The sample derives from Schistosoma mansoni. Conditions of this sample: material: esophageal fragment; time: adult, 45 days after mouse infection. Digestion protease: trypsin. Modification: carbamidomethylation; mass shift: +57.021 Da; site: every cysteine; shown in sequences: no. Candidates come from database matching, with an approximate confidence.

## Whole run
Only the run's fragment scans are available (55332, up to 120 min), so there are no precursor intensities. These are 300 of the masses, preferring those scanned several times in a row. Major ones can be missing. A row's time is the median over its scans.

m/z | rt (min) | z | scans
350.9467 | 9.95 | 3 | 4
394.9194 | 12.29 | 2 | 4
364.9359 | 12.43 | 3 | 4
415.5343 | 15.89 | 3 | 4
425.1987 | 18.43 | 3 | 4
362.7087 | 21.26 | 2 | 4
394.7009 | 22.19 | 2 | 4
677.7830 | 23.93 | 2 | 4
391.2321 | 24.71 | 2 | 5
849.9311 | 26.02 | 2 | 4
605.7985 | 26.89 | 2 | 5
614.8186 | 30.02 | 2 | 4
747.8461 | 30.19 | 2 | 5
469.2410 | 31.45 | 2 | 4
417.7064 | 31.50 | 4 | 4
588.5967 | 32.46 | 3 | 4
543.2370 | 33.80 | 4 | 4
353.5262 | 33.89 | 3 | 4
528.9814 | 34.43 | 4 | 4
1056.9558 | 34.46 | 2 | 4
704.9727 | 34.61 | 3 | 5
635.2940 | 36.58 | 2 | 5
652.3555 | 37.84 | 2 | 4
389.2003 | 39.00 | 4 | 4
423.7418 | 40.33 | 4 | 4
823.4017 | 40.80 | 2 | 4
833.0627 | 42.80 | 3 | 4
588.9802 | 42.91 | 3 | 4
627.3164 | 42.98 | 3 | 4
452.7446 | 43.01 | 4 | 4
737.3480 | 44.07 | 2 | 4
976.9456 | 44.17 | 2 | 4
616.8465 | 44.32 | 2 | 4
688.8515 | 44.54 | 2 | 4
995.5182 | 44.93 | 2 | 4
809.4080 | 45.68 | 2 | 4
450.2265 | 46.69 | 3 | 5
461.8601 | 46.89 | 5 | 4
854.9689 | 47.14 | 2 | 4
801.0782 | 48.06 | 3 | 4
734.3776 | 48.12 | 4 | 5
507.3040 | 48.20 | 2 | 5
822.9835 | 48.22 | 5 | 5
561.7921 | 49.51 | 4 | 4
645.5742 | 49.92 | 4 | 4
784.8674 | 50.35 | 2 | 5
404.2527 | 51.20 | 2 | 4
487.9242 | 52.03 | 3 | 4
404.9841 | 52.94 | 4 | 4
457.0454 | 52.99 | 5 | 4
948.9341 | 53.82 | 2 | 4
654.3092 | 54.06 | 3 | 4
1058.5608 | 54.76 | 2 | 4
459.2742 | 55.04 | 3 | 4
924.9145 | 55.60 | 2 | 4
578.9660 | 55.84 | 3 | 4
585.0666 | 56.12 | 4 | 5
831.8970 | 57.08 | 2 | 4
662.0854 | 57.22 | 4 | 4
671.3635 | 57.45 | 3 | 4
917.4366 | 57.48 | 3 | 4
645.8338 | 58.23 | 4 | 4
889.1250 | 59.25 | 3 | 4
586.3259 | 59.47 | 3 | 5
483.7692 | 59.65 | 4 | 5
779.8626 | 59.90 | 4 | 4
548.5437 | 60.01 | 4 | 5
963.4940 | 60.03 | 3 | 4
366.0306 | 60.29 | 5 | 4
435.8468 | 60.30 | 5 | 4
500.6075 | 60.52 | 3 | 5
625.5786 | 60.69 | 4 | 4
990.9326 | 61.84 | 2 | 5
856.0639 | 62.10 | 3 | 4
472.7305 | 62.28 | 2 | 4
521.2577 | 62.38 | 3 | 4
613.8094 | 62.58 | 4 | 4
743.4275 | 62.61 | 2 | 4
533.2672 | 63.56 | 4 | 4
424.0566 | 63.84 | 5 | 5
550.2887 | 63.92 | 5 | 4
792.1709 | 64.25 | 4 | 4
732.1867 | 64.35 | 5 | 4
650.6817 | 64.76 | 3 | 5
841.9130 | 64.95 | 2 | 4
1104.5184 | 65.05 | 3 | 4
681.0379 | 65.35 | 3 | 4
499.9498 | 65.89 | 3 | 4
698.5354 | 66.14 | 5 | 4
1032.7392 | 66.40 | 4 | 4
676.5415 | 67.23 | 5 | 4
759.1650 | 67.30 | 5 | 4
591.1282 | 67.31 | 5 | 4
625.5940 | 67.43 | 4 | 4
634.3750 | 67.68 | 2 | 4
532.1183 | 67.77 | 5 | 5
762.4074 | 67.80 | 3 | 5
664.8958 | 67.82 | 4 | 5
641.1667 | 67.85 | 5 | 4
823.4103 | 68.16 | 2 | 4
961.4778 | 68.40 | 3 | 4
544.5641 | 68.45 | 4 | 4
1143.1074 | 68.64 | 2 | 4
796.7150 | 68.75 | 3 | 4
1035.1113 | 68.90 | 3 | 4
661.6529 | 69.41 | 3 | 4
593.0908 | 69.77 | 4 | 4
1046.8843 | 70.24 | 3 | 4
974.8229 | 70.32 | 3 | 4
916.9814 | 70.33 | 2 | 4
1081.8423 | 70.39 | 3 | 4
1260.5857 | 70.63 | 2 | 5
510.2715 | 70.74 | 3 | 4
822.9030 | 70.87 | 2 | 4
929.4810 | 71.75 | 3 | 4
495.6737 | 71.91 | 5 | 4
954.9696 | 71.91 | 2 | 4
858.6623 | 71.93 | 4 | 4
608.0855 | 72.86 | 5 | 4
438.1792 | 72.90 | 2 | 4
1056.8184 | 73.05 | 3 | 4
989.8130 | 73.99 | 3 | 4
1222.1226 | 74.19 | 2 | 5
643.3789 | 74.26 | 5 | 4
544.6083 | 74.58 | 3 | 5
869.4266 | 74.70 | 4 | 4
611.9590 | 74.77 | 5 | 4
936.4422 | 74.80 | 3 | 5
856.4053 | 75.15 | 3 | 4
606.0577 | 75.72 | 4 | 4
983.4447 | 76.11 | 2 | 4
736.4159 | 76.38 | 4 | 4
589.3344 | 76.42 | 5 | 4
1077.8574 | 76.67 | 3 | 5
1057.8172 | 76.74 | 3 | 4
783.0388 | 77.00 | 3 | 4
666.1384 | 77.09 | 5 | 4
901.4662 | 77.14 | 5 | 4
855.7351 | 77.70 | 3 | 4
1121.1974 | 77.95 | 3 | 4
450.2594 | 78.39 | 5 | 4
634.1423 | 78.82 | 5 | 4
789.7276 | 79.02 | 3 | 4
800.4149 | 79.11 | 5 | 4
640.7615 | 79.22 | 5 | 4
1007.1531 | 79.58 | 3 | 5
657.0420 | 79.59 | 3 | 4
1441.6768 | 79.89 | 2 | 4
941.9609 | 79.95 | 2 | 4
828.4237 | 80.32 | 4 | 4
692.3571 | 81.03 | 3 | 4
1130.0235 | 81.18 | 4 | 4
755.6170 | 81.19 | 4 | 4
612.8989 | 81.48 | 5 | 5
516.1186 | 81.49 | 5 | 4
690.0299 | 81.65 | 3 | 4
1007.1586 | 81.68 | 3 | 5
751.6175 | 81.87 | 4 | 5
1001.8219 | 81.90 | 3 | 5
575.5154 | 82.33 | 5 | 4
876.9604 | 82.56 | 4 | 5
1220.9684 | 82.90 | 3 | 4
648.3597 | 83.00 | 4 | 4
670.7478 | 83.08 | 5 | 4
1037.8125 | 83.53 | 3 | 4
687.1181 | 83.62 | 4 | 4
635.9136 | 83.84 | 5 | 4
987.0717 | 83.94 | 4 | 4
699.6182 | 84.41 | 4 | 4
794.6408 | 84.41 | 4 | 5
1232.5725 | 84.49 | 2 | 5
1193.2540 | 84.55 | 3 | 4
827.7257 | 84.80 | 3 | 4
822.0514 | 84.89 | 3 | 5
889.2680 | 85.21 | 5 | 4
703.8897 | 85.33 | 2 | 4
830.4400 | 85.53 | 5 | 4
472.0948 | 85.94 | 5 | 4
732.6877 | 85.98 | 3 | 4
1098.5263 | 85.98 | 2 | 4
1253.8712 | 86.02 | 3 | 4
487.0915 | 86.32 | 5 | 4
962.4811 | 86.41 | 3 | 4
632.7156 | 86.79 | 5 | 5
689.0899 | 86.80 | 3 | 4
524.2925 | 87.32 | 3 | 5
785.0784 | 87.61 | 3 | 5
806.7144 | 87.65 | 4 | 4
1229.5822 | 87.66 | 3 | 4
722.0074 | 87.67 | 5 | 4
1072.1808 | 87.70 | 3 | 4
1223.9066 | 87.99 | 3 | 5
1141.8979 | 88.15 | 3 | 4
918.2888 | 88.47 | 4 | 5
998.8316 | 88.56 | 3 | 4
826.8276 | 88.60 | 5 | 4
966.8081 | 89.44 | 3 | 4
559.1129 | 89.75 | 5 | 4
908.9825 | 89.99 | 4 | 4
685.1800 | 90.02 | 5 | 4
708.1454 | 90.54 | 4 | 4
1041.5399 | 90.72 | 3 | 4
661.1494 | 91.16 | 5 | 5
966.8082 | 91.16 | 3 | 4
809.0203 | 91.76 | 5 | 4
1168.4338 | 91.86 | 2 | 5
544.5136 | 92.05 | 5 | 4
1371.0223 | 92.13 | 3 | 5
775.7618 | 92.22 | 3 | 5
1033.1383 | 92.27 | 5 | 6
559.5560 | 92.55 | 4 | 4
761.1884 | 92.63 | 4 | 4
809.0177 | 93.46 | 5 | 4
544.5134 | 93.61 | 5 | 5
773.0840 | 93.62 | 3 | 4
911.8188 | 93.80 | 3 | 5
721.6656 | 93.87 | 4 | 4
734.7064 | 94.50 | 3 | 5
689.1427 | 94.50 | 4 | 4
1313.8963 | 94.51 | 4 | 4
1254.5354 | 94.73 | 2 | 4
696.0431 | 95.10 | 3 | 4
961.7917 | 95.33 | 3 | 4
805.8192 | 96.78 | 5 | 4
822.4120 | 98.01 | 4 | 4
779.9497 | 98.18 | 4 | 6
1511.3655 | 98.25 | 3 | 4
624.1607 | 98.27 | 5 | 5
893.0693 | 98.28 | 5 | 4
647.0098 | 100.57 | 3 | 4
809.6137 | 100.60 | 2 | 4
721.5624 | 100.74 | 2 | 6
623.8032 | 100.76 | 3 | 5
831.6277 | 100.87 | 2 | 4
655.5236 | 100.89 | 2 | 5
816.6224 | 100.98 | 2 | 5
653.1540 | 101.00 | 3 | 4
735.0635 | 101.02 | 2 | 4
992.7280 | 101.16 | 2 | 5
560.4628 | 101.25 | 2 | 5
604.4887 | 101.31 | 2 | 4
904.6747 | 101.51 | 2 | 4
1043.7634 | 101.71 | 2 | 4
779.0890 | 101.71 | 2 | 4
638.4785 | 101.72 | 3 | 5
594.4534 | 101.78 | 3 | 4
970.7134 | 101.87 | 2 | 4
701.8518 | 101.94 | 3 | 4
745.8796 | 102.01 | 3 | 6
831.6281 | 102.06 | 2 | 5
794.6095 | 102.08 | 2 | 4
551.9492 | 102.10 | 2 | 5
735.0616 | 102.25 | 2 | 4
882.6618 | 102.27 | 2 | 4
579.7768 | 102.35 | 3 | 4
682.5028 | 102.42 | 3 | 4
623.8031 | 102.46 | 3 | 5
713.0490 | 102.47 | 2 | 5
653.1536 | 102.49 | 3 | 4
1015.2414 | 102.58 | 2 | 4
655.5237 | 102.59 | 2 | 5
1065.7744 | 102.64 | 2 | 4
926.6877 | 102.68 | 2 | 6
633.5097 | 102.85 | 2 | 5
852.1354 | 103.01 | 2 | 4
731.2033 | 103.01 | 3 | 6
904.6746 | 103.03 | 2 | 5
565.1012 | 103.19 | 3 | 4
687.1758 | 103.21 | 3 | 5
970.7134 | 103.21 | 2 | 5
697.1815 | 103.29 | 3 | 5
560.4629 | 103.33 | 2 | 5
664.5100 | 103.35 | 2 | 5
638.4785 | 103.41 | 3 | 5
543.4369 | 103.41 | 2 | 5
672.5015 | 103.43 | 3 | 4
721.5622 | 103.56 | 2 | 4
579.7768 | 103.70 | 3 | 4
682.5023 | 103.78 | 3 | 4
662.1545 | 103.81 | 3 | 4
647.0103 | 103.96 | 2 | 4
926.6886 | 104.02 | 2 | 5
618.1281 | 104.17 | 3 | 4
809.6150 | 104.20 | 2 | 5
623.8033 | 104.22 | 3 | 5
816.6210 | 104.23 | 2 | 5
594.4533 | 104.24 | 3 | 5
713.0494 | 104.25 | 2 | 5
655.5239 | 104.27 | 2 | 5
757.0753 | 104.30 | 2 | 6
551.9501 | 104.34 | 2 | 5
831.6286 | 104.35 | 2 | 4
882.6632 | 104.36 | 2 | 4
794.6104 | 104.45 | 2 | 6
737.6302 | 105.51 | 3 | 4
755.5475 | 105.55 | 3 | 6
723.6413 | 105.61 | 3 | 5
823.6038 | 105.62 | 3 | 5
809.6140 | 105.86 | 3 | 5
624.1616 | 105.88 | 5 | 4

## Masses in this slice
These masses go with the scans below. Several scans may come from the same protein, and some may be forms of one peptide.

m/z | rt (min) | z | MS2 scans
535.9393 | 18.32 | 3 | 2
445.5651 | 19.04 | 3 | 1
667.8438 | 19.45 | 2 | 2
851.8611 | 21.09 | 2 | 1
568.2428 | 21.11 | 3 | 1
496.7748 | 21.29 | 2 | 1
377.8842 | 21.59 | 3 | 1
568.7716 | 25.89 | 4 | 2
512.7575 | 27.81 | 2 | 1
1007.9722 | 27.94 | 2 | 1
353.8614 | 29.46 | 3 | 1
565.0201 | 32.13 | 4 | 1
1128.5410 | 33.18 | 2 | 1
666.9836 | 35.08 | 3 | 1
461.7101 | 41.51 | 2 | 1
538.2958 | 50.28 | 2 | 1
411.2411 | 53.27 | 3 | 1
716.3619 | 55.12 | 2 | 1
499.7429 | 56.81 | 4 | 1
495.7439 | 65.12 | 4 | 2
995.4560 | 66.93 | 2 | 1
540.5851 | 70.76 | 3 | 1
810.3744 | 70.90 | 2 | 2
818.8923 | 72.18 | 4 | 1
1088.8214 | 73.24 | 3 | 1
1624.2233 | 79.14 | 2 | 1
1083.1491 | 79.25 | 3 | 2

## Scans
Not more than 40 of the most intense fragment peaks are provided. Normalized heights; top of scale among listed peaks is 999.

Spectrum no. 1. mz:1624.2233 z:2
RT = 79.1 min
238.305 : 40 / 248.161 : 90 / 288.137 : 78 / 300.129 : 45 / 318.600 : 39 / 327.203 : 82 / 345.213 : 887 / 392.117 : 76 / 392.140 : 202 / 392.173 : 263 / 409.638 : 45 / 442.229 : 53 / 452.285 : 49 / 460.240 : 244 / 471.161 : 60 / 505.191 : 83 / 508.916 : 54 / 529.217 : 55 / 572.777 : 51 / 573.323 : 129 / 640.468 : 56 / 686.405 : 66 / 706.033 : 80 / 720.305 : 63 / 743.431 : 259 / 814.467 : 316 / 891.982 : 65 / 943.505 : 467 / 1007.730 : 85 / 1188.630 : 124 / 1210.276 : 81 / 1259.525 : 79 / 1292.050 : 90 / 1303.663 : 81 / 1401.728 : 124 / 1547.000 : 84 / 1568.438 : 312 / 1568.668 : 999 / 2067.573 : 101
Marked peaks: y2 248.161, y3 345.213, y4 460.240, y5 573.323, y6 686.405, y7 743.431, y8 814.467, y9 943.505, y13 1401.728, b3 288.137, y3-18 327.203, y4-18 442.229, int(GQN) 300.129
What it could be:
#1 VMGMGQNMGYDAQNDAYVDMIEAGIIDPTK (0.90)
Protein: Heat shock protein HSP60, putative (A0A3Q0KC41)

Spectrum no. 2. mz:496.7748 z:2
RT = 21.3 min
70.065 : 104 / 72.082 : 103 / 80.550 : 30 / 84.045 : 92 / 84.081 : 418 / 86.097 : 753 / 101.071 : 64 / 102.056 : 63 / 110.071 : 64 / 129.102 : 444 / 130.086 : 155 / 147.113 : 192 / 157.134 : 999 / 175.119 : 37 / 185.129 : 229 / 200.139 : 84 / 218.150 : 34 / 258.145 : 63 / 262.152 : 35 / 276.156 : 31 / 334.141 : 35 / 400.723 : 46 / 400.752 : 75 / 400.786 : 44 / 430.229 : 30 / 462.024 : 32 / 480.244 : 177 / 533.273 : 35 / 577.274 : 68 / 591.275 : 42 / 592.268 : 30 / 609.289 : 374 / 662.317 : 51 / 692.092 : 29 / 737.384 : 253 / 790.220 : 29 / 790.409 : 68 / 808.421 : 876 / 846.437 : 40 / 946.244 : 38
Marked peaks: y1 147.113, y2 276.156, y4 480.244, y5 609.289, y6 737.384, y7 808.421, b2 185.129, b8 846.437, y1-18 129.102, y1-17 130.086, y2-18 258.145, y5-18 591.275, y5-17 592.268, y7-18 790.409, a2 157.134, int(AK) 200.139, int(EGF) 334.141, immonium E-18 84.045, immonium K-17 84.081, immonium L/I 86.097, immonium E 102.056
What it could be:
#1 AIAKEGFEK (0.99)
Protein: Heat shock protein HSP60, putative (A0A3Q0KC41)

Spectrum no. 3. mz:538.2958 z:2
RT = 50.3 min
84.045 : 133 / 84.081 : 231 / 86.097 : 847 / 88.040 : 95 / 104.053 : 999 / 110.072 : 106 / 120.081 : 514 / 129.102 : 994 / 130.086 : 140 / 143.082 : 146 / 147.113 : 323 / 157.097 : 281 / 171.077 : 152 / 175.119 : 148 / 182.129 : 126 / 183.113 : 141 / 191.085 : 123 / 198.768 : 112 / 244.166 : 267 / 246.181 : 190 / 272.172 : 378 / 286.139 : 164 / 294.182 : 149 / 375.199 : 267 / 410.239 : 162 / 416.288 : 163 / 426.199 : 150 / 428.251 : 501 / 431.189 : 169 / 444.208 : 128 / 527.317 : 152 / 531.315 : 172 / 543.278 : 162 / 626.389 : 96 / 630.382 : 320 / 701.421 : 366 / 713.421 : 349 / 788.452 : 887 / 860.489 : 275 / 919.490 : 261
Marked peaks: y1 147.113, y2 246.181, y4 416.288, y5 531.315, y6 630.382, y7 701.421, y8 788.452, y9 919.490, b2 157.097, y1-17 130.086, a2 129.102, int(AVD) 286.139, immonium K-17 84.081, immonium D 88.040, immonium M 104.053
What it could be:
#1 GVMSAVDAVVK (0.99)
Protein: Heat shock protein HSP60, putative (A0A3Q0KC41)

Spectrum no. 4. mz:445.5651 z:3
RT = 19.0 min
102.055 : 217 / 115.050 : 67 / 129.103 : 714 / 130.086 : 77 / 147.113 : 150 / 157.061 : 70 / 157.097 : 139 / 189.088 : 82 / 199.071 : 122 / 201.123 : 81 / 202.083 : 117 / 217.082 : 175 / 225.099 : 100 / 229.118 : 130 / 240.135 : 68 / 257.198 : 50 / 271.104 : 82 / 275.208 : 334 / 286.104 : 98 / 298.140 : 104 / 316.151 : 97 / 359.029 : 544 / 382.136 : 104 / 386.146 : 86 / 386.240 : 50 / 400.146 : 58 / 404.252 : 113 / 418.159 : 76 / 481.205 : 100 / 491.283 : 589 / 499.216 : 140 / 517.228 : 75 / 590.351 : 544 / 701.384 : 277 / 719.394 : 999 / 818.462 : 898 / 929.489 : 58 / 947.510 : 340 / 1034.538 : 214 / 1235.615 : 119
Marked peaks: y1 147.113, y2 275.208, y3 404.252, y4 491.283, y5 590.351, y6 719.394, y7 818.462, y8 947.510, y9 1034.538, y12 1235.615, b2 157.097, b6 517.228, y1-17 130.086, y2-18 257.198, y3-18 386.240, y6-18 701.384, y8-18 929.489, b6-18 499.216, a2 129.103, int(GG) 115.050, int(SE-28) 189.088, int(SE-18) 199.071, int(EV-28) 201.123, int(GGS) 202.083, int(SE) 217.082, int(EV) 229.118, int(SEV-18) 298.140, int(SEV) 316.151, immonium E 102.055
What it could be:
#1 VGGSSEVEVSEKK (0.99)
Protein: Heat shock protein HSP60, putative (A0A3Q0KC41)

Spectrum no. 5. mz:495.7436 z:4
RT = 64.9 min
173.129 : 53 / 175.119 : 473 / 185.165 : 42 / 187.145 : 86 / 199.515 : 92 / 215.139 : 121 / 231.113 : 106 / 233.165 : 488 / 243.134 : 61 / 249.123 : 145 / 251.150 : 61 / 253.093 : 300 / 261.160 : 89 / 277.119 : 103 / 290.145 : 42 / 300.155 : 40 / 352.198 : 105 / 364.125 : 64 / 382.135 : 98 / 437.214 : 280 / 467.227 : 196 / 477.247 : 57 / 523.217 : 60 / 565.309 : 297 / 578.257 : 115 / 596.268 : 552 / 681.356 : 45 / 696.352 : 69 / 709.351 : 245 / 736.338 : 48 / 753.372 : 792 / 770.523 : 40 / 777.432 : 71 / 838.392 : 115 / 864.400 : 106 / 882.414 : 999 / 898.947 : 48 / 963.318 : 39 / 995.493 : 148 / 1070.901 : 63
Marked peaks: y1 175.119, y2 290.145, y3 437.214, y4 565.309, y5 696.352, y6 753.372, y7 882.414, y8 995.493, b2 215.139, b3 352.198, b4 467.227, b5 596.268, b6 709.351, b7 838.392, y6-17 736.338, y7-18 864.400, b5-18 578.257, a2 187.145, a6 681.356, int(FI-28) 233.165, int(EL) 243.134, int(EF-28) 249.123, int(LH) 251.150, int(HD) 253.093, int(FI) 261.160, int(EF) 277.119, int(IEG) 300.155, int(HDE-18) 364.125, int(HDE) 382.135
What it could be:
#1 TLHDELEFIEGMKFDR (0.99)
Protein: Heat shock protein HSP60, putative (A0A3Q0KC41)

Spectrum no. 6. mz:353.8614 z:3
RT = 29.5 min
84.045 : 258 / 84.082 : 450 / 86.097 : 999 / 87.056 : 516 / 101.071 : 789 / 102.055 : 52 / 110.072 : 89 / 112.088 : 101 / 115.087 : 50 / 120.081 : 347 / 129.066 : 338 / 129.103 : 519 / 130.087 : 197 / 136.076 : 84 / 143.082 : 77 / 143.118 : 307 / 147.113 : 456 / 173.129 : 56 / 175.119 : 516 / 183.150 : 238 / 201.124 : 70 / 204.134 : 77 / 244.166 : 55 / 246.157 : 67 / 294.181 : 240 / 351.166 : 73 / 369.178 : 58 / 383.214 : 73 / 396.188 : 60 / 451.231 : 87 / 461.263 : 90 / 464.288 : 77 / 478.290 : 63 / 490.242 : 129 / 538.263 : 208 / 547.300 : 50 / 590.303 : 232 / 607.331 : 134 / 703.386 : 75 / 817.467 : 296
Marked peaks: y1 175.119, y3 478.290, y4 607.331, y6 817.467, b2 129.066, y3-17 461.263, y4-17 590.303, y5-17 703.386, a2 101.071, immonium E-18 84.045, immonium L/I 86.097, immonium N 87.056, immonium E 102.055, immonium R-17 112.088, immonium F 120.081
What it could be:
#1 GANPIEFRR (0.99)
Protein: Heat shock protein HSP60, putative (A0A3Q0KC41)

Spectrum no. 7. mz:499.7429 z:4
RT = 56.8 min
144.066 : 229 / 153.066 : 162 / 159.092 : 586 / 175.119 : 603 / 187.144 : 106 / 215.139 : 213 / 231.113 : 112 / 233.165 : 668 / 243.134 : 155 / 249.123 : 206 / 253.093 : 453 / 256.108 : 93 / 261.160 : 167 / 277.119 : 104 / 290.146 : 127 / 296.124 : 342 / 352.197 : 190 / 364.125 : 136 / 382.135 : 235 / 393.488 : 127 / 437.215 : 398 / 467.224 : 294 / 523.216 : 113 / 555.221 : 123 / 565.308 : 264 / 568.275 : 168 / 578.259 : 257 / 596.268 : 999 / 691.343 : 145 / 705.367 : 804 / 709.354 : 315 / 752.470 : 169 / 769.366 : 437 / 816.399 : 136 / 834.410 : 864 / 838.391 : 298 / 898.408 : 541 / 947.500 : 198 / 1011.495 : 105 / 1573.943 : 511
Against scan 5, the neutral mass is about 16.00 Da heavier. Recurring here: that scan's b4, b5, b6, b7, y1, y2, y3 and y4. Moved by the same mass: that scan's y6 to 769.366, y7 to 898.408, y8 to 1011.495.
Marked peaks: y1 175.119, y2 290.146, y3 437.215, y4 565.308, y6 769.366, y7 898.408, y8 1011.495, b2 215.139, b3 352.197, b4 467.224, b5 596.268, b6 709.354, b7 838.391, y6-64 705.367, y7-64 834.410, y8-64 947.500, b5-18 578.259, b6-18 691.343, a2 187.144, a5 568.275, int(FI-28) 233.165, int(EL) 243.134, int(EF-28) 249.123, int(HD) 253.093, int(FI) 261.160, int(EF) 277.119, int(HDE-18) 364.125, int(HDE) 382.135
What it could be:
#1 TLHDELEFIEGM[+15.9949]KFDR (0.99)
Protein: Heat shock protein HSP60, putative (A0A3Q0KC41)

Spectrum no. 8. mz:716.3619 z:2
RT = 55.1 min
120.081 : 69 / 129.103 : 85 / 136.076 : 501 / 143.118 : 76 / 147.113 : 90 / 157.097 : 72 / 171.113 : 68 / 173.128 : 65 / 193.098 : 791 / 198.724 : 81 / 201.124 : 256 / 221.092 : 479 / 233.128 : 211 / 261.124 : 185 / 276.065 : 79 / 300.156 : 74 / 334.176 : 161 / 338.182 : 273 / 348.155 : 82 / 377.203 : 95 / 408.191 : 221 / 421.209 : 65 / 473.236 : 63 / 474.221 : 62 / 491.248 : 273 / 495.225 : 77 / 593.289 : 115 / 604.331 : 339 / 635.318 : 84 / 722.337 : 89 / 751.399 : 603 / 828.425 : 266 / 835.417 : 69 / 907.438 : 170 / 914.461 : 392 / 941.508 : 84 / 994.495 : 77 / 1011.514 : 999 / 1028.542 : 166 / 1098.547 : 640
Marked peaks: y1 147.113, y3 377.203, y4 491.248, y5 604.331, y6 751.399, y7 914.461, y8 1011.514, y9 1098.547, b2 221.092, b3 334.176, b4 421.209, y1-18 129.103, y4-18 473.236, y4-17 474.221, y8-17 994.495, a2 193.098, int(IS-28) 173.128, int(IS) 201.124, int(PY-28) 233.128, int(PY) 261.124, int(SPY) 348.155, int(PYF) 408.191, int(SPYF) 495.225, int(PYFLN) 635.318, immonium F 120.081, immonium Y 136.076
What it could be:
#1 GYISPYFLNTEK (0.99)
Protein: Heat shock protein HSP60, putative (A0A3Q0KC41)

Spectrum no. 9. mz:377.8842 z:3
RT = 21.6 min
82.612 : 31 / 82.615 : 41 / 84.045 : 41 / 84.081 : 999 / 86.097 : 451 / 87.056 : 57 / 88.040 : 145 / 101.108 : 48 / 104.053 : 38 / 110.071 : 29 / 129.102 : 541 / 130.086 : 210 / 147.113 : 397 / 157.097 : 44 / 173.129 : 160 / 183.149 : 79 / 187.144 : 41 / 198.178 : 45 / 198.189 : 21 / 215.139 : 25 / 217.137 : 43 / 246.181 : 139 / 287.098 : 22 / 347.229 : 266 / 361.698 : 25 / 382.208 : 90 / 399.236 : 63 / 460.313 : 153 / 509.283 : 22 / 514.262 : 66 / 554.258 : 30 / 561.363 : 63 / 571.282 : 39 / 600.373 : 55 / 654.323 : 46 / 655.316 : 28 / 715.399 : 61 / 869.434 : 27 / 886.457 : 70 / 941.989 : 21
Marked peaks: y1 147.113, y2 246.181, y3 347.229, y4 460.313, y5 561.363, b4 399.236, b5 514.262, b6 571.282, b9 886.457, y1-18 129.102, y1-17 130.086, y6-18 600.373, y7-18 715.399, b4-17 382.208, b6-17 554.258, b7-18 654.323, b9-17 869.434, a1 101.108, int(VG) 157.097, int(TI-28) 187.144, int(TI) 215.139, int(GND) 287.098, immonium K-17 84.081, immonium L/I 86.097, immonium N 87.056, immonium D 88.040
What it could be:
#1 KVGNDGTITVK (0.99)
Protein: Heat shock protein HSP60, putative (A0A3Q0KC41)

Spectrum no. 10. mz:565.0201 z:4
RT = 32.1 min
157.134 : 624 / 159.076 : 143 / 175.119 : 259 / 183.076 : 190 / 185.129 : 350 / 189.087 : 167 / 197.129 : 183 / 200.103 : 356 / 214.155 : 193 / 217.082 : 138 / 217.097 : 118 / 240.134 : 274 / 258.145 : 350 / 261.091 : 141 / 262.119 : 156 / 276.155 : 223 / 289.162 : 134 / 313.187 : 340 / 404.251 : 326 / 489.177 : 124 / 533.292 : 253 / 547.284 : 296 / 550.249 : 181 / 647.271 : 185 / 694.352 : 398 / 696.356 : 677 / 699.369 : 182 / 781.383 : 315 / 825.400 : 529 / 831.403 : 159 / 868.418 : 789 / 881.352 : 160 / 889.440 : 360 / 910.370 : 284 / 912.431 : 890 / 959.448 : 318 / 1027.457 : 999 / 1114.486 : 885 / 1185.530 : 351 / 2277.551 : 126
Marked peaks: y2 276.155, y3 404.251, y4 533.292, y5 696.356, y6 825.400, y7 912.431, y8 1027.457, y9 1114.486, y10 1185.530, b2 185.129, b3 313.187, y2-18 258.145, a2 157.134, int(AS) 159.076, int(SE-28) 189.087, int(AQ) 200.103, int(SE) 217.082, int(EM) 261.091, int(EYEK) 550.249
What it could be:
#1 IAQIKEEMEASN[+0.9840]SEYEKEK (0.99)
Protein: Heat shock protein HSP60, putative (A0A3Q0KC41)

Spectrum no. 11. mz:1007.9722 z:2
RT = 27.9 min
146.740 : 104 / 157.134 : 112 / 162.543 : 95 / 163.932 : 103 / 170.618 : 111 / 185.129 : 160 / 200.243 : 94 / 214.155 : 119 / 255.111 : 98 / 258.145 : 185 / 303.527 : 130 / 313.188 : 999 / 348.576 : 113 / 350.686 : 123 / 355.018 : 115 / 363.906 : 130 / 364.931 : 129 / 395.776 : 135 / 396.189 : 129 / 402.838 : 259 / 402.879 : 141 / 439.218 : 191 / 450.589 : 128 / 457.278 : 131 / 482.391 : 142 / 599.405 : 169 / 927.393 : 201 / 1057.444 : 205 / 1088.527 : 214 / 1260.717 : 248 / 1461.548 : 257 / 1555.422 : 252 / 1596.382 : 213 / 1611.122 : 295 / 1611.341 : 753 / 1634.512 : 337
Marked peaks: y3 439.218, y8 927.393, y12 1461.548, b2 185.129, b3 313.188, b9 1088.527, y2-18 258.145, a2 157.134
What it could be:
#1 IAQIKEEM[+15.9949]EASNSEYEK (0.90)
Protein: Heat shock protein HSP60, putative (A0A3Q0KC41)

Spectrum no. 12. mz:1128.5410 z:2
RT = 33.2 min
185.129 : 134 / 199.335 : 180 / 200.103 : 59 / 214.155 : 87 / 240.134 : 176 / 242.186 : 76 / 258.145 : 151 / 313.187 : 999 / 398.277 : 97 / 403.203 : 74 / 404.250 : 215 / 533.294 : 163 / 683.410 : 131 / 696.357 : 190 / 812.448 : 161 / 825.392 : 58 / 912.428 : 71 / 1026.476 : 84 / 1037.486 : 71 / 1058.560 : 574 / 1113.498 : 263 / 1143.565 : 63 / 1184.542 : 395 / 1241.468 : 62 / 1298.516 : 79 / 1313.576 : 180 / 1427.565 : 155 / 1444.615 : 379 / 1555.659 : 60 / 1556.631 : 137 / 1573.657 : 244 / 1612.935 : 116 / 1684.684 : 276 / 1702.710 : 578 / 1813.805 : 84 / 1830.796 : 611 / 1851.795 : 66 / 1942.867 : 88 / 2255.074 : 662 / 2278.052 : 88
Relative to scan 10, the neutral mass is about 0.98 Da lighter. The peaks in common include scan 10's b2, b3, y3, y4, y5, y6 and y7. Moved by the same mass: scan 10's y8 to 1026.476, y9 to 1113.498, y10 to 1184.542.
Marked peaks: y3 404.250, y4 533.294, y5 696.357, y6 825.392, y7 912.428, y8 1026.476, y9 1113.498, y10 1184.542, y11 1313.576, y12 1444.615, y13 1573.657, y14 1702.710, y15 1830.796, b2 185.129, b3 313.187, b6 683.410, b7 812.448, b10 1143.565, y2-18 258.145, y13-18 1555.659, y13-17 1556.631, y14-18 1684.684, y15-17 1813.805, int(AQ) 200.103, int(IK) 242.186
What it could be:
#1 IAQIKEEMEASNSEYEKEK (0.99)
Protein: Heat shock protein HSP60, putative (A0A3Q0KC41)

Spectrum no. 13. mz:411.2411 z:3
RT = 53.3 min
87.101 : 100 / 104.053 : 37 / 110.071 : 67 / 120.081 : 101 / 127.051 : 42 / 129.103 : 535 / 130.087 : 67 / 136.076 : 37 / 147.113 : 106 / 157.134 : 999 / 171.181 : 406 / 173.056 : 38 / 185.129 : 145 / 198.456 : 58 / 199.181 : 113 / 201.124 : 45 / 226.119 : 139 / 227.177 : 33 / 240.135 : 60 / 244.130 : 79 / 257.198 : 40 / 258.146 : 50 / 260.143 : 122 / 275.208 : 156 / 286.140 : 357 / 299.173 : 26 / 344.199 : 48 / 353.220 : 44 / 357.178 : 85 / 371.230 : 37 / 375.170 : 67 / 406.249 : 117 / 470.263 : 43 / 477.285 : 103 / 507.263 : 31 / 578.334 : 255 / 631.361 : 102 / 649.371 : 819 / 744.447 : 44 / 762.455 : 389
Marked peaks: y1 147.113, y2 275.208, y3 406.249, y4 477.285, y5 578.334, y6 649.371, y7 762.455, b2 185.129, b4 357.178, b5 470.263, y1-18 129.103, y1-17 130.087, y2-18 257.198, y6-18 631.361, y7-18 744.447, a2 157.134, int(GD) 173.056, int(LI-28) 199.181, int(ATA-18) 226.119, int(LI) 227.177, int(ATA) 244.130, int(MK) 260.143, int(IGD) 286.140, int(ATAM) 375.170, immonium M 104.053
What it could be:
#1 AIGDLIATAMKK (0.99)
Protein: Heat shock protein HSP60, putative (A0A3Q0KC41)

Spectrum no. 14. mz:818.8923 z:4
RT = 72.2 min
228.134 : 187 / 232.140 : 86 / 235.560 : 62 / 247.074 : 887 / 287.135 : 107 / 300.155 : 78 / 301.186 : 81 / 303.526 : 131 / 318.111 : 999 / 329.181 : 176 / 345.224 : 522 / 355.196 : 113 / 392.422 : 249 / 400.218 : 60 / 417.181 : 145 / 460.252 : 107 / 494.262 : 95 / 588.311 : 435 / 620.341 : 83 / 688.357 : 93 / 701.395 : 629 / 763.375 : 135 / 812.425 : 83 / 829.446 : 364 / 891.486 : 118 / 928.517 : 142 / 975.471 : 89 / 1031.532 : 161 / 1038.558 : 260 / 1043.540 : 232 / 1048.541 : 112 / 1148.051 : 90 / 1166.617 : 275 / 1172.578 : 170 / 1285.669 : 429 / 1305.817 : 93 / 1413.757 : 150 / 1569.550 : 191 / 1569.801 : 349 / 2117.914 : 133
Marked peaks: y2 232.140, y3 345.224, y4 460.252, y5 588.311, y6 701.395, y7 829.446, y8 928.517, y9 1043.540, y10 1172.578, y11 1285.669, y12 1413.757, b2 247.074, b3 318.111, b4 417.181, y7-17 812.425, int(VQ) 228.134, int(ATGG) 287.135, int(VATG) 329.181
What it could be:
#1 DMAVATGGIVFGDEADM[+15.9949]YKLEDVQLQDLGR (0.90)
Protein: Heat shock protein HSP60, putative (A0A3Q0KC41)
Likely also present: SALTVQFVQGIFAEK/2 at m/z 819.45, with y4 494.262, y8 891.486, y9 1038.558, y10 1166.617

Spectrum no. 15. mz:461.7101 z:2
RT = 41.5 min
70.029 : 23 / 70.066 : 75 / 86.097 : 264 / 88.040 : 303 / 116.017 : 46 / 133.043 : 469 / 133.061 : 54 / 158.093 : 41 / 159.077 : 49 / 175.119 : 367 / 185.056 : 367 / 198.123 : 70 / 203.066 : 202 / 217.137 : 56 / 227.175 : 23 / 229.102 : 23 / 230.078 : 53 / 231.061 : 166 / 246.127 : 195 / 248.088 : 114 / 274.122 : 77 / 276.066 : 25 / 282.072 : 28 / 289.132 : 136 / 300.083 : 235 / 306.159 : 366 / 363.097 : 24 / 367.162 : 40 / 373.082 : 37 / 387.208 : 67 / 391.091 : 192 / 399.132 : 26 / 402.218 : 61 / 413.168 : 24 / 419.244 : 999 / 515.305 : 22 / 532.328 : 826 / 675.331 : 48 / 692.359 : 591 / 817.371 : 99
Marked peaks: y1 175.119, y2 306.159, y3 419.244, y4 532.328, y5 692.359, b2 231.061, b3 391.091, y1-17 158.093, y2-17 289.132, y3-17 402.218, y4-17 515.305, y5-17 675.331, b3-18 373.082, a1 88.040, a2 203.066, a3 363.097, int(LL) 227.175, int(CL-28) 246.127, int(CL) 274.122, int(DC) 276.066, int(CLL) 387.208, immonium L/I 86.097, immonium C(cam) 133.043
What it could be:
#1 DDCLLMR (0.99)
Protein: Heat shock protein HSP60, putative (A0A3Q0KC41)

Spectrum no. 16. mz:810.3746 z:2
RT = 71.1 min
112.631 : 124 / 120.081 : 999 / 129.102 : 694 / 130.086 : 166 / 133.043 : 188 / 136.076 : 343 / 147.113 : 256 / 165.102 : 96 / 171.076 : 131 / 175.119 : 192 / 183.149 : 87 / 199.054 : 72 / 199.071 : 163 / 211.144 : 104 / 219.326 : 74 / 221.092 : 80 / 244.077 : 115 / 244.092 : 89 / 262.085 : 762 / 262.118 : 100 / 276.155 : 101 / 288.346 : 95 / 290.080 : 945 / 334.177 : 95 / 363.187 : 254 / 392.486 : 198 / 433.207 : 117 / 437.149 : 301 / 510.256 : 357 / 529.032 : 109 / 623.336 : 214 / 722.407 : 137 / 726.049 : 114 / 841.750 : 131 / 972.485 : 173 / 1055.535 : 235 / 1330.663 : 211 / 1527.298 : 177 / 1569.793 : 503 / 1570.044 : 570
Marked peaks: y1 147.113, y2 276.155, y3 363.187, y4 510.256, y5 623.336, y6 722.407, y9 1055.535, y11 1330.663, b2 290.080, b3 437.149, y1-18 129.102, y1-17 130.086, a1 133.043, a2 262.085, int(QD) 244.092, int(DAFV) 433.207, immonium F 120.081
What it could be:
#1 CEFQDAFVLFSEK (0.99)
Protein: Heat shock protein HSP60, putative (A0A3Q0KC41)

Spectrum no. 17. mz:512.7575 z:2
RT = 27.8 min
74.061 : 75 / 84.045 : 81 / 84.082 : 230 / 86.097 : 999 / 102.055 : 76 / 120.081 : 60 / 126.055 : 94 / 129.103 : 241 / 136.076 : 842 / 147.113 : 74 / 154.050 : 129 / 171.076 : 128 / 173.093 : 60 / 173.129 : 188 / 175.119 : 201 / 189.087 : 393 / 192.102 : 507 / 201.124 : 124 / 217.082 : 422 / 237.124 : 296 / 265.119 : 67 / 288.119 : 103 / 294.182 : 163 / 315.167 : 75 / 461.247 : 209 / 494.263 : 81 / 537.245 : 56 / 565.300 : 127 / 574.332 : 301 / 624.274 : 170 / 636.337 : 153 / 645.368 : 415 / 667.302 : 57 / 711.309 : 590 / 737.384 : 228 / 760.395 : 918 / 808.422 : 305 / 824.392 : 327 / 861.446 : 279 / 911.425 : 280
Marked peaks: y1 175.119, y4 461.247, y5 574.332, y6 645.368, y7 760.395, y8 861.446, b2 265.119, a2 237.124, int(AT) 173.093, int(TD-28) 189.087, int(TD) 217.082, int(TDA) 288.119, immonium T 74.061, immonium L/I 86.097, immonium Y 136.076
What it could be:
#1 YTDALNATR (0.99)
Protein: Heat shock protein HSP60, putative (A0A3Q0KC41)

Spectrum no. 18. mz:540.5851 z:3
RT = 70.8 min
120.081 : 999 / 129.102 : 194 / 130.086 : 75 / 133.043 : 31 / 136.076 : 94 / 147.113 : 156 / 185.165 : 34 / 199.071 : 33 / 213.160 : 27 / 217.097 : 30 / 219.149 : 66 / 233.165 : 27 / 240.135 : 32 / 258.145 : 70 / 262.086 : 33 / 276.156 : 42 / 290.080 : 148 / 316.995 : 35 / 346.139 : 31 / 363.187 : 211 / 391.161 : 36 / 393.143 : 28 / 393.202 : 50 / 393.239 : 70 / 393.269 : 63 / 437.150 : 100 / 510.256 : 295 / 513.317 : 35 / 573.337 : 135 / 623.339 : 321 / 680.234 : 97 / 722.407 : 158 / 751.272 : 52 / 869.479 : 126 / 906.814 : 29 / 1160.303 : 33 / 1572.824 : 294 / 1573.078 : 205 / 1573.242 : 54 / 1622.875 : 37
Same neutral mass as scan 16, in a different charge state and at about the same time. Shared peaks include that scan's b2, b3, y1, y2, y3, y4, y5 and y6.
Marked peaks: y1 147.113, y2 276.156, y3 363.187, y4 510.256, y5 623.339, y6 722.407, y7 869.479, b2 290.080, b3 437.150, b5 680.234, b6 751.272, y1-18 129.102, y1-17 130.086, y2-18 258.145, a1 133.043, a2 262.086, int(VL-28) 185.165, int(VL) 213.160, int(FQD) 391.161, immonium F 120.081
What it could be:
#1 CEFQDAFVLFSEK (0.99)
Protein: Heat shock protein HSP60, putative (A0A3Q0KC41)

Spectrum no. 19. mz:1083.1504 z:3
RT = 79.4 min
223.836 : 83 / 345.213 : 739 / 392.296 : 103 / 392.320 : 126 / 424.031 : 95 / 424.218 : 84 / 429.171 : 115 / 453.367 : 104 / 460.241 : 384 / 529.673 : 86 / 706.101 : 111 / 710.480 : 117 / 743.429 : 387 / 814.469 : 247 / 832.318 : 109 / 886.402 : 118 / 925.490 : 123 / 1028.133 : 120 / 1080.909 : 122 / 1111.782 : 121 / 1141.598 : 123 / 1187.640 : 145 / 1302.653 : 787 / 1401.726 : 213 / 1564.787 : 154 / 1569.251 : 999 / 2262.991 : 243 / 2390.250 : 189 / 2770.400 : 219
Same neutral mass as scan 1, in a different charge state and at about the same time. Recurring here: scan 1's y3, y4, y7, y8 and y13.
Marked peaks: y3 345.213, y4 460.241, y7 743.429, y8 814.469, y11 1187.640, y12 1302.653, y13 1401.726, y14 1564.787, y9-18 925.490, b8-17 832.318, int(DAQN) 429.171
What it could be:
#1 VMGMGQNMGYDAQNDAYVDMIEAGIIDPTK (0.90)
Protein: Heat shock protein HSP60, putative (A0A3Q0KC41)

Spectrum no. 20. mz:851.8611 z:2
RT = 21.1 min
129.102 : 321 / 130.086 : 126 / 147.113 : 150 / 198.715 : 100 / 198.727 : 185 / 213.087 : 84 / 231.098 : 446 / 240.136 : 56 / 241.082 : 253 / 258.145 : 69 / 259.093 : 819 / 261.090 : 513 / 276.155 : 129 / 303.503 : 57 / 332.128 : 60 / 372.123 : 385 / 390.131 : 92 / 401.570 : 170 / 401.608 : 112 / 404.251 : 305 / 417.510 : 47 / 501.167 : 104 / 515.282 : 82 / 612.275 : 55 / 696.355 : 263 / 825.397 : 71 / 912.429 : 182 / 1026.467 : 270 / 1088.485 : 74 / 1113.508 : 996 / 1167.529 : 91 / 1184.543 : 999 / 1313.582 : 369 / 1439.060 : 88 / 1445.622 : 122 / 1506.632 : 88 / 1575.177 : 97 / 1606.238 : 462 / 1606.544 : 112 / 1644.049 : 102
Against scan 12, the neutral mass is about 553.36 Da lighter. The peaks in common include scan 12's y3, y5, y6, y7, y8, y9, y10 and y11. Moved by the same mass: that scan's b7 to 259.093 (b2 here).
Marked peaks: y1 147.113, y2 276.155, y3 404.251, y5 696.355, y6 825.397, y7 912.429, y8 1026.467, y9 1113.508, y10 1184.543, y11 1313.582, b2 259.093, b3 390.131, y1-18 129.102, y1-17 130.086, y2-18 258.145, y4-18 515.282, y10-17 1167.529, b2-18 241.082, b3-18 372.123, b4-18 501.167, a2 231.098, int(EM) 261.090, int(MEA) 332.128
What it could be:
#1 EEMEASNSEYEKEK (0.99)
Protein: Heat shock protein HSP60, putative (A0A3Q0KC41)

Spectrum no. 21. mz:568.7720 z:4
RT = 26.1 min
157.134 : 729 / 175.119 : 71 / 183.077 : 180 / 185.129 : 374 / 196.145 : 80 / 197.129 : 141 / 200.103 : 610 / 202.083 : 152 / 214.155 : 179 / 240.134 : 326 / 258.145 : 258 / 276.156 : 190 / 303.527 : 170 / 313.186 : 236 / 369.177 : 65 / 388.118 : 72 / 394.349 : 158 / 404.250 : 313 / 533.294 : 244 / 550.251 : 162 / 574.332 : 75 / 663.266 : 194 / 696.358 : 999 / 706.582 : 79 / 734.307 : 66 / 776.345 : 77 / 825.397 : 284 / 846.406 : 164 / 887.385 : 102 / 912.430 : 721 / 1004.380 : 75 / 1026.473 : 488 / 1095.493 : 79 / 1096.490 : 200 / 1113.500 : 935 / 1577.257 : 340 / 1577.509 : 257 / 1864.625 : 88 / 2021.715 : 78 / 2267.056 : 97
Against scan 12, the neutral mass is about 15.99 Da heavier. Recurring here: scan 12's b3, y3, y4, y5, y6, y7, y8 and y9.
Marked peaks: y2 276.156, y3 404.250, y4 533.294, y5 696.358, y6 825.397, y7 912.430, y8 1026.473, y9 1113.500, b2 185.129, b3 313.186, y2-18 258.145, y9-18 1095.493, y9-17 1096.490, a2 157.134, int(AQ) 200.103, int(SN) 202.083, int(EYEK) 550.251
What it could be:
#1 IAQIKEEM[+15.9949]EASNSEYEKEK (0.99)
Protein: Heat shock protein HSP60, putative (A0A3Q0KC41)

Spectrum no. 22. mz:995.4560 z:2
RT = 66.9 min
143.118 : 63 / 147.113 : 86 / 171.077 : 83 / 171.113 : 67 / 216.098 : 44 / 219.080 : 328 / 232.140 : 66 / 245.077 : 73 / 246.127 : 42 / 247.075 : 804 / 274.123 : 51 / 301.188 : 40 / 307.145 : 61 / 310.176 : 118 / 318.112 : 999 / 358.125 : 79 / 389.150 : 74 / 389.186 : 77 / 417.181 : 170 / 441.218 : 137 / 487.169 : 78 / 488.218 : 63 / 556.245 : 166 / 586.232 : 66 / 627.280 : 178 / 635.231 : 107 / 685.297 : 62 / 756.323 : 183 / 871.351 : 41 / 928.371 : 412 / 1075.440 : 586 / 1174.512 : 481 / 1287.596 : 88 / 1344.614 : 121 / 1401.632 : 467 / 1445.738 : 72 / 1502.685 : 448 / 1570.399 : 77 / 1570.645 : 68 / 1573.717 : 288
Compared with scan 14, this peptide measures about 1282.64 Da lighter. Shared peaks include that scan's b2, b3 and b4.
Marked peaks: y1 147.113, y2 310.176, y3 441.218, y4 556.245, y5 627.280, y6 756.323, y7 871.351, y8 928.371, y9 1075.440, y10 1174.512, y11 1287.596, y12 1344.614, y13 1401.632, y14 1502.685, y15 1573.717, b2 247.075, b3 318.112, b4 417.181, b5 488.218, b8-18 685.297, a2 219.080, a4 389.186, int(AV-28) 143.118, int(AV) 171.113, int(TGG) 216.098, int(DE) 245.077
What it could be:
#1 DMAVATGGIVFGDEADMYK (0.99)
Protein: Heat shock protein HSP60, putative (A0A3Q0KC41)

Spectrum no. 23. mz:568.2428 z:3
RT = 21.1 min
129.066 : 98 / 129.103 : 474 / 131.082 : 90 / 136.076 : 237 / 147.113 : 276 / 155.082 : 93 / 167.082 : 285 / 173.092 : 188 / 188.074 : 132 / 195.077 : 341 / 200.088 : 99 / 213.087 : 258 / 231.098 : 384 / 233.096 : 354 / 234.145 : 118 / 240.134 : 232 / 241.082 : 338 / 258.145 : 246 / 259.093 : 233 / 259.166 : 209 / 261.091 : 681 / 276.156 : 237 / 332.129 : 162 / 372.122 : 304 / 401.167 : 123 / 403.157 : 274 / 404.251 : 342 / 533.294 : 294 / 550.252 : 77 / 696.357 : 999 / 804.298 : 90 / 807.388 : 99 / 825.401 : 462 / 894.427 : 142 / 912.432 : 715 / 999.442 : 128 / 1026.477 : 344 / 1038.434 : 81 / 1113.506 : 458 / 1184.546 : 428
Same neutral mass as scan 20, at another charge and at about the same time. Recurring here: that scan's y2, y3, y5, y6, y7, y8, y9 and y10.
Marked peaks: y1 147.113, y2 276.156, y3 404.251, y4 533.294, y5 696.357, y6 825.401, y7 912.432, y8 1026.477, y9 1113.506, y10 1184.546, b2 259.093, y1-18 129.103, y2-18 258.145, y6-18 807.388, y7-18 894.427, b2-18 241.082, b3-18 372.122, a2 231.098, int(EM-28) 233.096, int(EM) 261.091, int(MEA) 332.129, int(EYEK) 550.252, immonium Y 136.076
What it could be:
#1 EEMEASNSEYEKEK (0.99)
Protein: Heat shock protein HSP60, putative (A0A3Q0KC41)

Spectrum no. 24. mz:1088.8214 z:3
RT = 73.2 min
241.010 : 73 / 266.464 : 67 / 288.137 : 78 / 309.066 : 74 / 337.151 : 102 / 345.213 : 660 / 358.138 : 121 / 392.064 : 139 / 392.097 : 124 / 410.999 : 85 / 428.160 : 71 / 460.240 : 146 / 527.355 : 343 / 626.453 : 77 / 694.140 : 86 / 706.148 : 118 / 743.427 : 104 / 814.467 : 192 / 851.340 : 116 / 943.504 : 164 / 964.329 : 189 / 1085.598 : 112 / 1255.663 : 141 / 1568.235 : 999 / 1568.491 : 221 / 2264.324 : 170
Marked peaks: y3 345.213, y4 460.240, y7 743.427, y8 814.467, y9 943.504, b3 288.137, int(QND) 358.138
What it could be:
#1 VMGMGQNMGYDAQNDAYVDM[+15.9949]IEAGIIDPTK selected as M+1 (0.30)
#2 VMGMGQNM[+15.9949]GYDAQNDAYVDMIEAGIIDPTK selected as M+1 (0.15)
#3 VMGM[+15.9949]GQNMGYDAQNDAYVDMIEAGIIDPTK selected as M+1 (0.10)
Protein: Heat shock protein HSP60, putative (A0A3Q0KC41), if the peptide is right

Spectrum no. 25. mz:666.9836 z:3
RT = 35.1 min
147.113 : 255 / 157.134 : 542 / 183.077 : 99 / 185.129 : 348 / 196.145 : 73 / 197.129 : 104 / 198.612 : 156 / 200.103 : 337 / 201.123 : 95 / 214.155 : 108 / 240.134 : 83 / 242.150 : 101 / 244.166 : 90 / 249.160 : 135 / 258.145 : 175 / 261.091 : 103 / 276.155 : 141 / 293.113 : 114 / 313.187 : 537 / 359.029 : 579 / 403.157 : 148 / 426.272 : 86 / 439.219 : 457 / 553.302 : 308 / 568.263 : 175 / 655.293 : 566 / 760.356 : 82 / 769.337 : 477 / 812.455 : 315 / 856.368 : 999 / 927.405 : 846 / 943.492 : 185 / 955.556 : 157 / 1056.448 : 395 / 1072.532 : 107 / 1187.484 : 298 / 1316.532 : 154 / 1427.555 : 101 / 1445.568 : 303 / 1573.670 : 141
Relative to scan 11, the neutral mass is about 16.00 Da lighter. Recurring here: scan 11's b2, b3, y3 and y8. Shifted by that mass: that scan's b9 to 1072.532, y12 to 1445.568.
Marked peaks: y1 147.113, y2 276.155, y3 439.219, y4 568.263, y5 655.293, y6 769.337, y7 856.368, y8 927.405, y9 1056.448, y10 1187.484, y11 1316.532, y12 1445.568, y13 1573.670, b2 185.129, b3 313.187, b4 426.272, b7 812.455, b8 943.492, b9 1072.532, y2-18 258.145, y12-18 1427.555, a2 157.134, int(AQ) 200.103, int(QI-28) 214.155, int(QI) 242.150, int(EM) 261.091, int(EY) 293.113
What it could be:
#1 IAQIKEEMEASNSEYEK (0.99)
Protein: Heat shock protein HSP60, putative (A0A3Q0KC41)

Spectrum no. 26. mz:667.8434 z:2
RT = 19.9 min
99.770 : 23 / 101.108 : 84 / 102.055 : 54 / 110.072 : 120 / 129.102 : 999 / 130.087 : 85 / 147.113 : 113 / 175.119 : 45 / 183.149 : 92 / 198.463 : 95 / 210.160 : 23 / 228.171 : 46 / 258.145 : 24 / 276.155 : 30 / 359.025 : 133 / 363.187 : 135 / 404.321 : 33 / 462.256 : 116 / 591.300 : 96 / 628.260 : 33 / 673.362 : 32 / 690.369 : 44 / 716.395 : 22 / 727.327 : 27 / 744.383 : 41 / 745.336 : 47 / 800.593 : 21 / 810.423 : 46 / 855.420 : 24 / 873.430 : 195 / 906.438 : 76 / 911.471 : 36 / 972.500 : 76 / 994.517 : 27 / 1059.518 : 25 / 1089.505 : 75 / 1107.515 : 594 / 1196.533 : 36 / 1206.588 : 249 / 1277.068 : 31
Marked peaks: y1 147.113, y2 276.155, y3 363.187, y4 462.256, y5 591.300, y6 690.369, y8 906.438, y11 1107.515, y12 1206.588, b2 228.171, b8 744.383, b9 873.430, b10 972.500, b11 1059.518, y1-18 129.102, y1-17 130.087, y2-18 258.145, y11-18 1089.505, b2-18 210.160, b9-18 855.420, a1 101.108, a8 716.395, immonium E 102.055
What it could be:
#1 KVGGSSEVEVSEK (0.99)
Protein: Heat shock protein HSP60, putative (A0A3Q0KC41)

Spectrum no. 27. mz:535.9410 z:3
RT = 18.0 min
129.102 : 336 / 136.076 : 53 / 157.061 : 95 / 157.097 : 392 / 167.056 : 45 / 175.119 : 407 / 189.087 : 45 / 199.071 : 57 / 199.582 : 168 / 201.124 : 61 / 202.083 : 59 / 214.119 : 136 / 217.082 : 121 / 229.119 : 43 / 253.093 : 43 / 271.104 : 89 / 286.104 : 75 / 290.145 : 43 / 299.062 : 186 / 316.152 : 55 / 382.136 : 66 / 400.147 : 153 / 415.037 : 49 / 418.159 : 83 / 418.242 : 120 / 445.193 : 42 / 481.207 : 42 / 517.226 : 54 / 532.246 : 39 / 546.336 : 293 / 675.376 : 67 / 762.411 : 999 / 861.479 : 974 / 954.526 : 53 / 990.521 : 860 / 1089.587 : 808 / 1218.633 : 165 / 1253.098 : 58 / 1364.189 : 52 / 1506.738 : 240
Compared with scan 4, this peptide measures about 271.13 Da heavier. The peaks in common include that scan's b2 and b6. Moved by the same mass: that scan's y1 to 418.242 (y3 here), y2 to 546.336 (y4 here), y3 to 675.376 (y5 here), y4 to 762.411 (y6 here), y5 to 861.479 (y7 here).
Marked peaks: y1 175.119, y2 290.145, y3 418.242, y4 546.336, y5 675.376, y6 762.411, y7 861.479, y8 990.521, y9 1089.587, y10 1218.633, y14 1506.738, b2 157.097, b3 214.119, b6 517.226, a2 129.102, int(SE-28) 189.087, int(SE-18) 199.071, int(EV-28) 201.124, int(GGS) 202.083, int(SE) 217.082, int(EV) 229.119, int(SEV) 316.152, int(SEVE) 445.193
What it could be:
#1 VGGSSEVEVSEKKDR (0.99)
Protein: Heat shock protein HSP60, putative (A0A3Q0KC41)

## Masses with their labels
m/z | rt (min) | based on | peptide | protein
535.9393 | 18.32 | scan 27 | VGGSSEVEVSEKKDR | Heat shock protein HSP60, putative (A0A3Q0KC41)
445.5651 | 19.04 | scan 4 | VGGSSEVEVSEKK | Heat shock protein HSP60, putative (A0A3Q0KC41)
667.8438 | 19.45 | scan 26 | KVGGSSEVEVSEK | Heat shock protein HSP60, putative (A0A3Q0KC41)
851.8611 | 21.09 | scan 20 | EEMEASNSEYEKEK | Heat shock protein HSP60, putative (A0A3Q0KC41)
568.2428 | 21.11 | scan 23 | EEMEASNSEYEKEK | Heat shock protein HSP60, putative (A0A3Q0KC41)
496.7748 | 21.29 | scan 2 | AIAKEGFEK | Heat shock protein HSP60, putative (A0A3Q0KC41)
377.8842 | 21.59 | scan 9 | KVGNDGTITVK | Heat shock protein HSP60, putative (A0A3Q0KC41)
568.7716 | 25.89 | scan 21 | IAQIKEEM[+15.9949]EASNSEYEKEK | Heat shock protein HSP60, putative (A0A3Q0KC41)
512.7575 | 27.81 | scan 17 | YTDALNATR | Heat shock protein HSP60, putative (A0A3Q0KC41)
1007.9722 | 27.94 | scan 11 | IAQIKEEM[+15.9949]EASNSEYEK | Heat shock protein HSP60, putative (A0A3Q0KC41)
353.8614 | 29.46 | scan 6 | GANPIEFRR | Heat shock protein HSP60, putative (A0A3Q0KC41)
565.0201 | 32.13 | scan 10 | IAQIKEEMEASN[+0.9840]SEYEKEK | Heat shock protein HSP60, putative (A0A3Q0KC41)
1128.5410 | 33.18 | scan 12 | IAQIKEEMEASNSEYEKEK | Heat shock protein HSP60, putative (A0A3Q0KC41)
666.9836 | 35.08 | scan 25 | IAQIKEEMEASNSEYEK | Heat shock protein HSP60, putative (A0A3Q0KC41)
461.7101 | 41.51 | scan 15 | DDCLLMR | Heat shock protein HSP60, putative (A0A3Q0KC41)
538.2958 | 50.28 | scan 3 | GVMSAVDAVVK | Heat shock protein HSP60, putative (A0A3Q0KC41)
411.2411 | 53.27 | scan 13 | AIGDLIATAMKK | Heat shock protein HSP60, putative (A0A3Q0KC41)
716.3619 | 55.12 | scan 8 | GYISPYFLNTEK | Heat shock protein HSP60, putative (A0A3Q0KC41)
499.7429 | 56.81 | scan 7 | TLHDELEFIEGM[+15.9949]KFDR | Heat shock protein HSP60, putative (A0A3Q0KC41)
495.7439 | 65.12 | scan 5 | TLHDELEFIEGMKFDR | Heat shock protein HSP60, putative (A0A3Q0KC41)
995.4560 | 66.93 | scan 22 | DMAVATGGIVFGDEADMYK | Heat shock protein HSP60, putative (A0A3Q0KC41)
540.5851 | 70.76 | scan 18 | CEFQDAFVLFSEK | Heat shock protein HSP60, putative (A0A3Q0KC41)
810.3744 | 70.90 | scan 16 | CEFQDAFVLFSEK | Heat shock protein HSP60, putative (A0A3Q0KC41)
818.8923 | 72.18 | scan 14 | DMAVATGGIVFGDEADM[+15.9949]YKLEDVQLQDLGR | Heat shock protein HSP60, putative (A0A3Q0KC41)
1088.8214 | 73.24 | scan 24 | VMGMGQNMGYDAQNDAYVDM[+15.9949]IEAGIIDPTK selected as M+1 (only a guess) | Heat shock protein HSP60, putative (A0A3Q0KC41), if the peptide is right
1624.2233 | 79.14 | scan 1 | VMGMGQNMGYDAQNDAYVDMIEAGIIDPTK | Heat shock protein HSP60, putative (A0A3Q0KC41)
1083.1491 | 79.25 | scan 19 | VMGMGQNMGYDAQNDAYVDMIEAGIIDPTK | Heat shock protein HSP60, putative (A0A3Q0KC41)

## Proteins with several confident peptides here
- Scans 1, 2, 3, 4, 5, 6, 7, 8, 9, 10, 11, 12, 13, 14, 15, 16, 17, 18, 19, 20, 21, 22, 23, 25, 26 and 27: 19 peptides of Heat shock protein HSP60, putative (A0A3Q0KC41). These scans cover residues 120-128, 132-151, 179-200, 204-231, 235-247, 313-342, 351-357, 369-387, 403-427 and 492-521 of its 572 residues. Scan 24 may belong here too.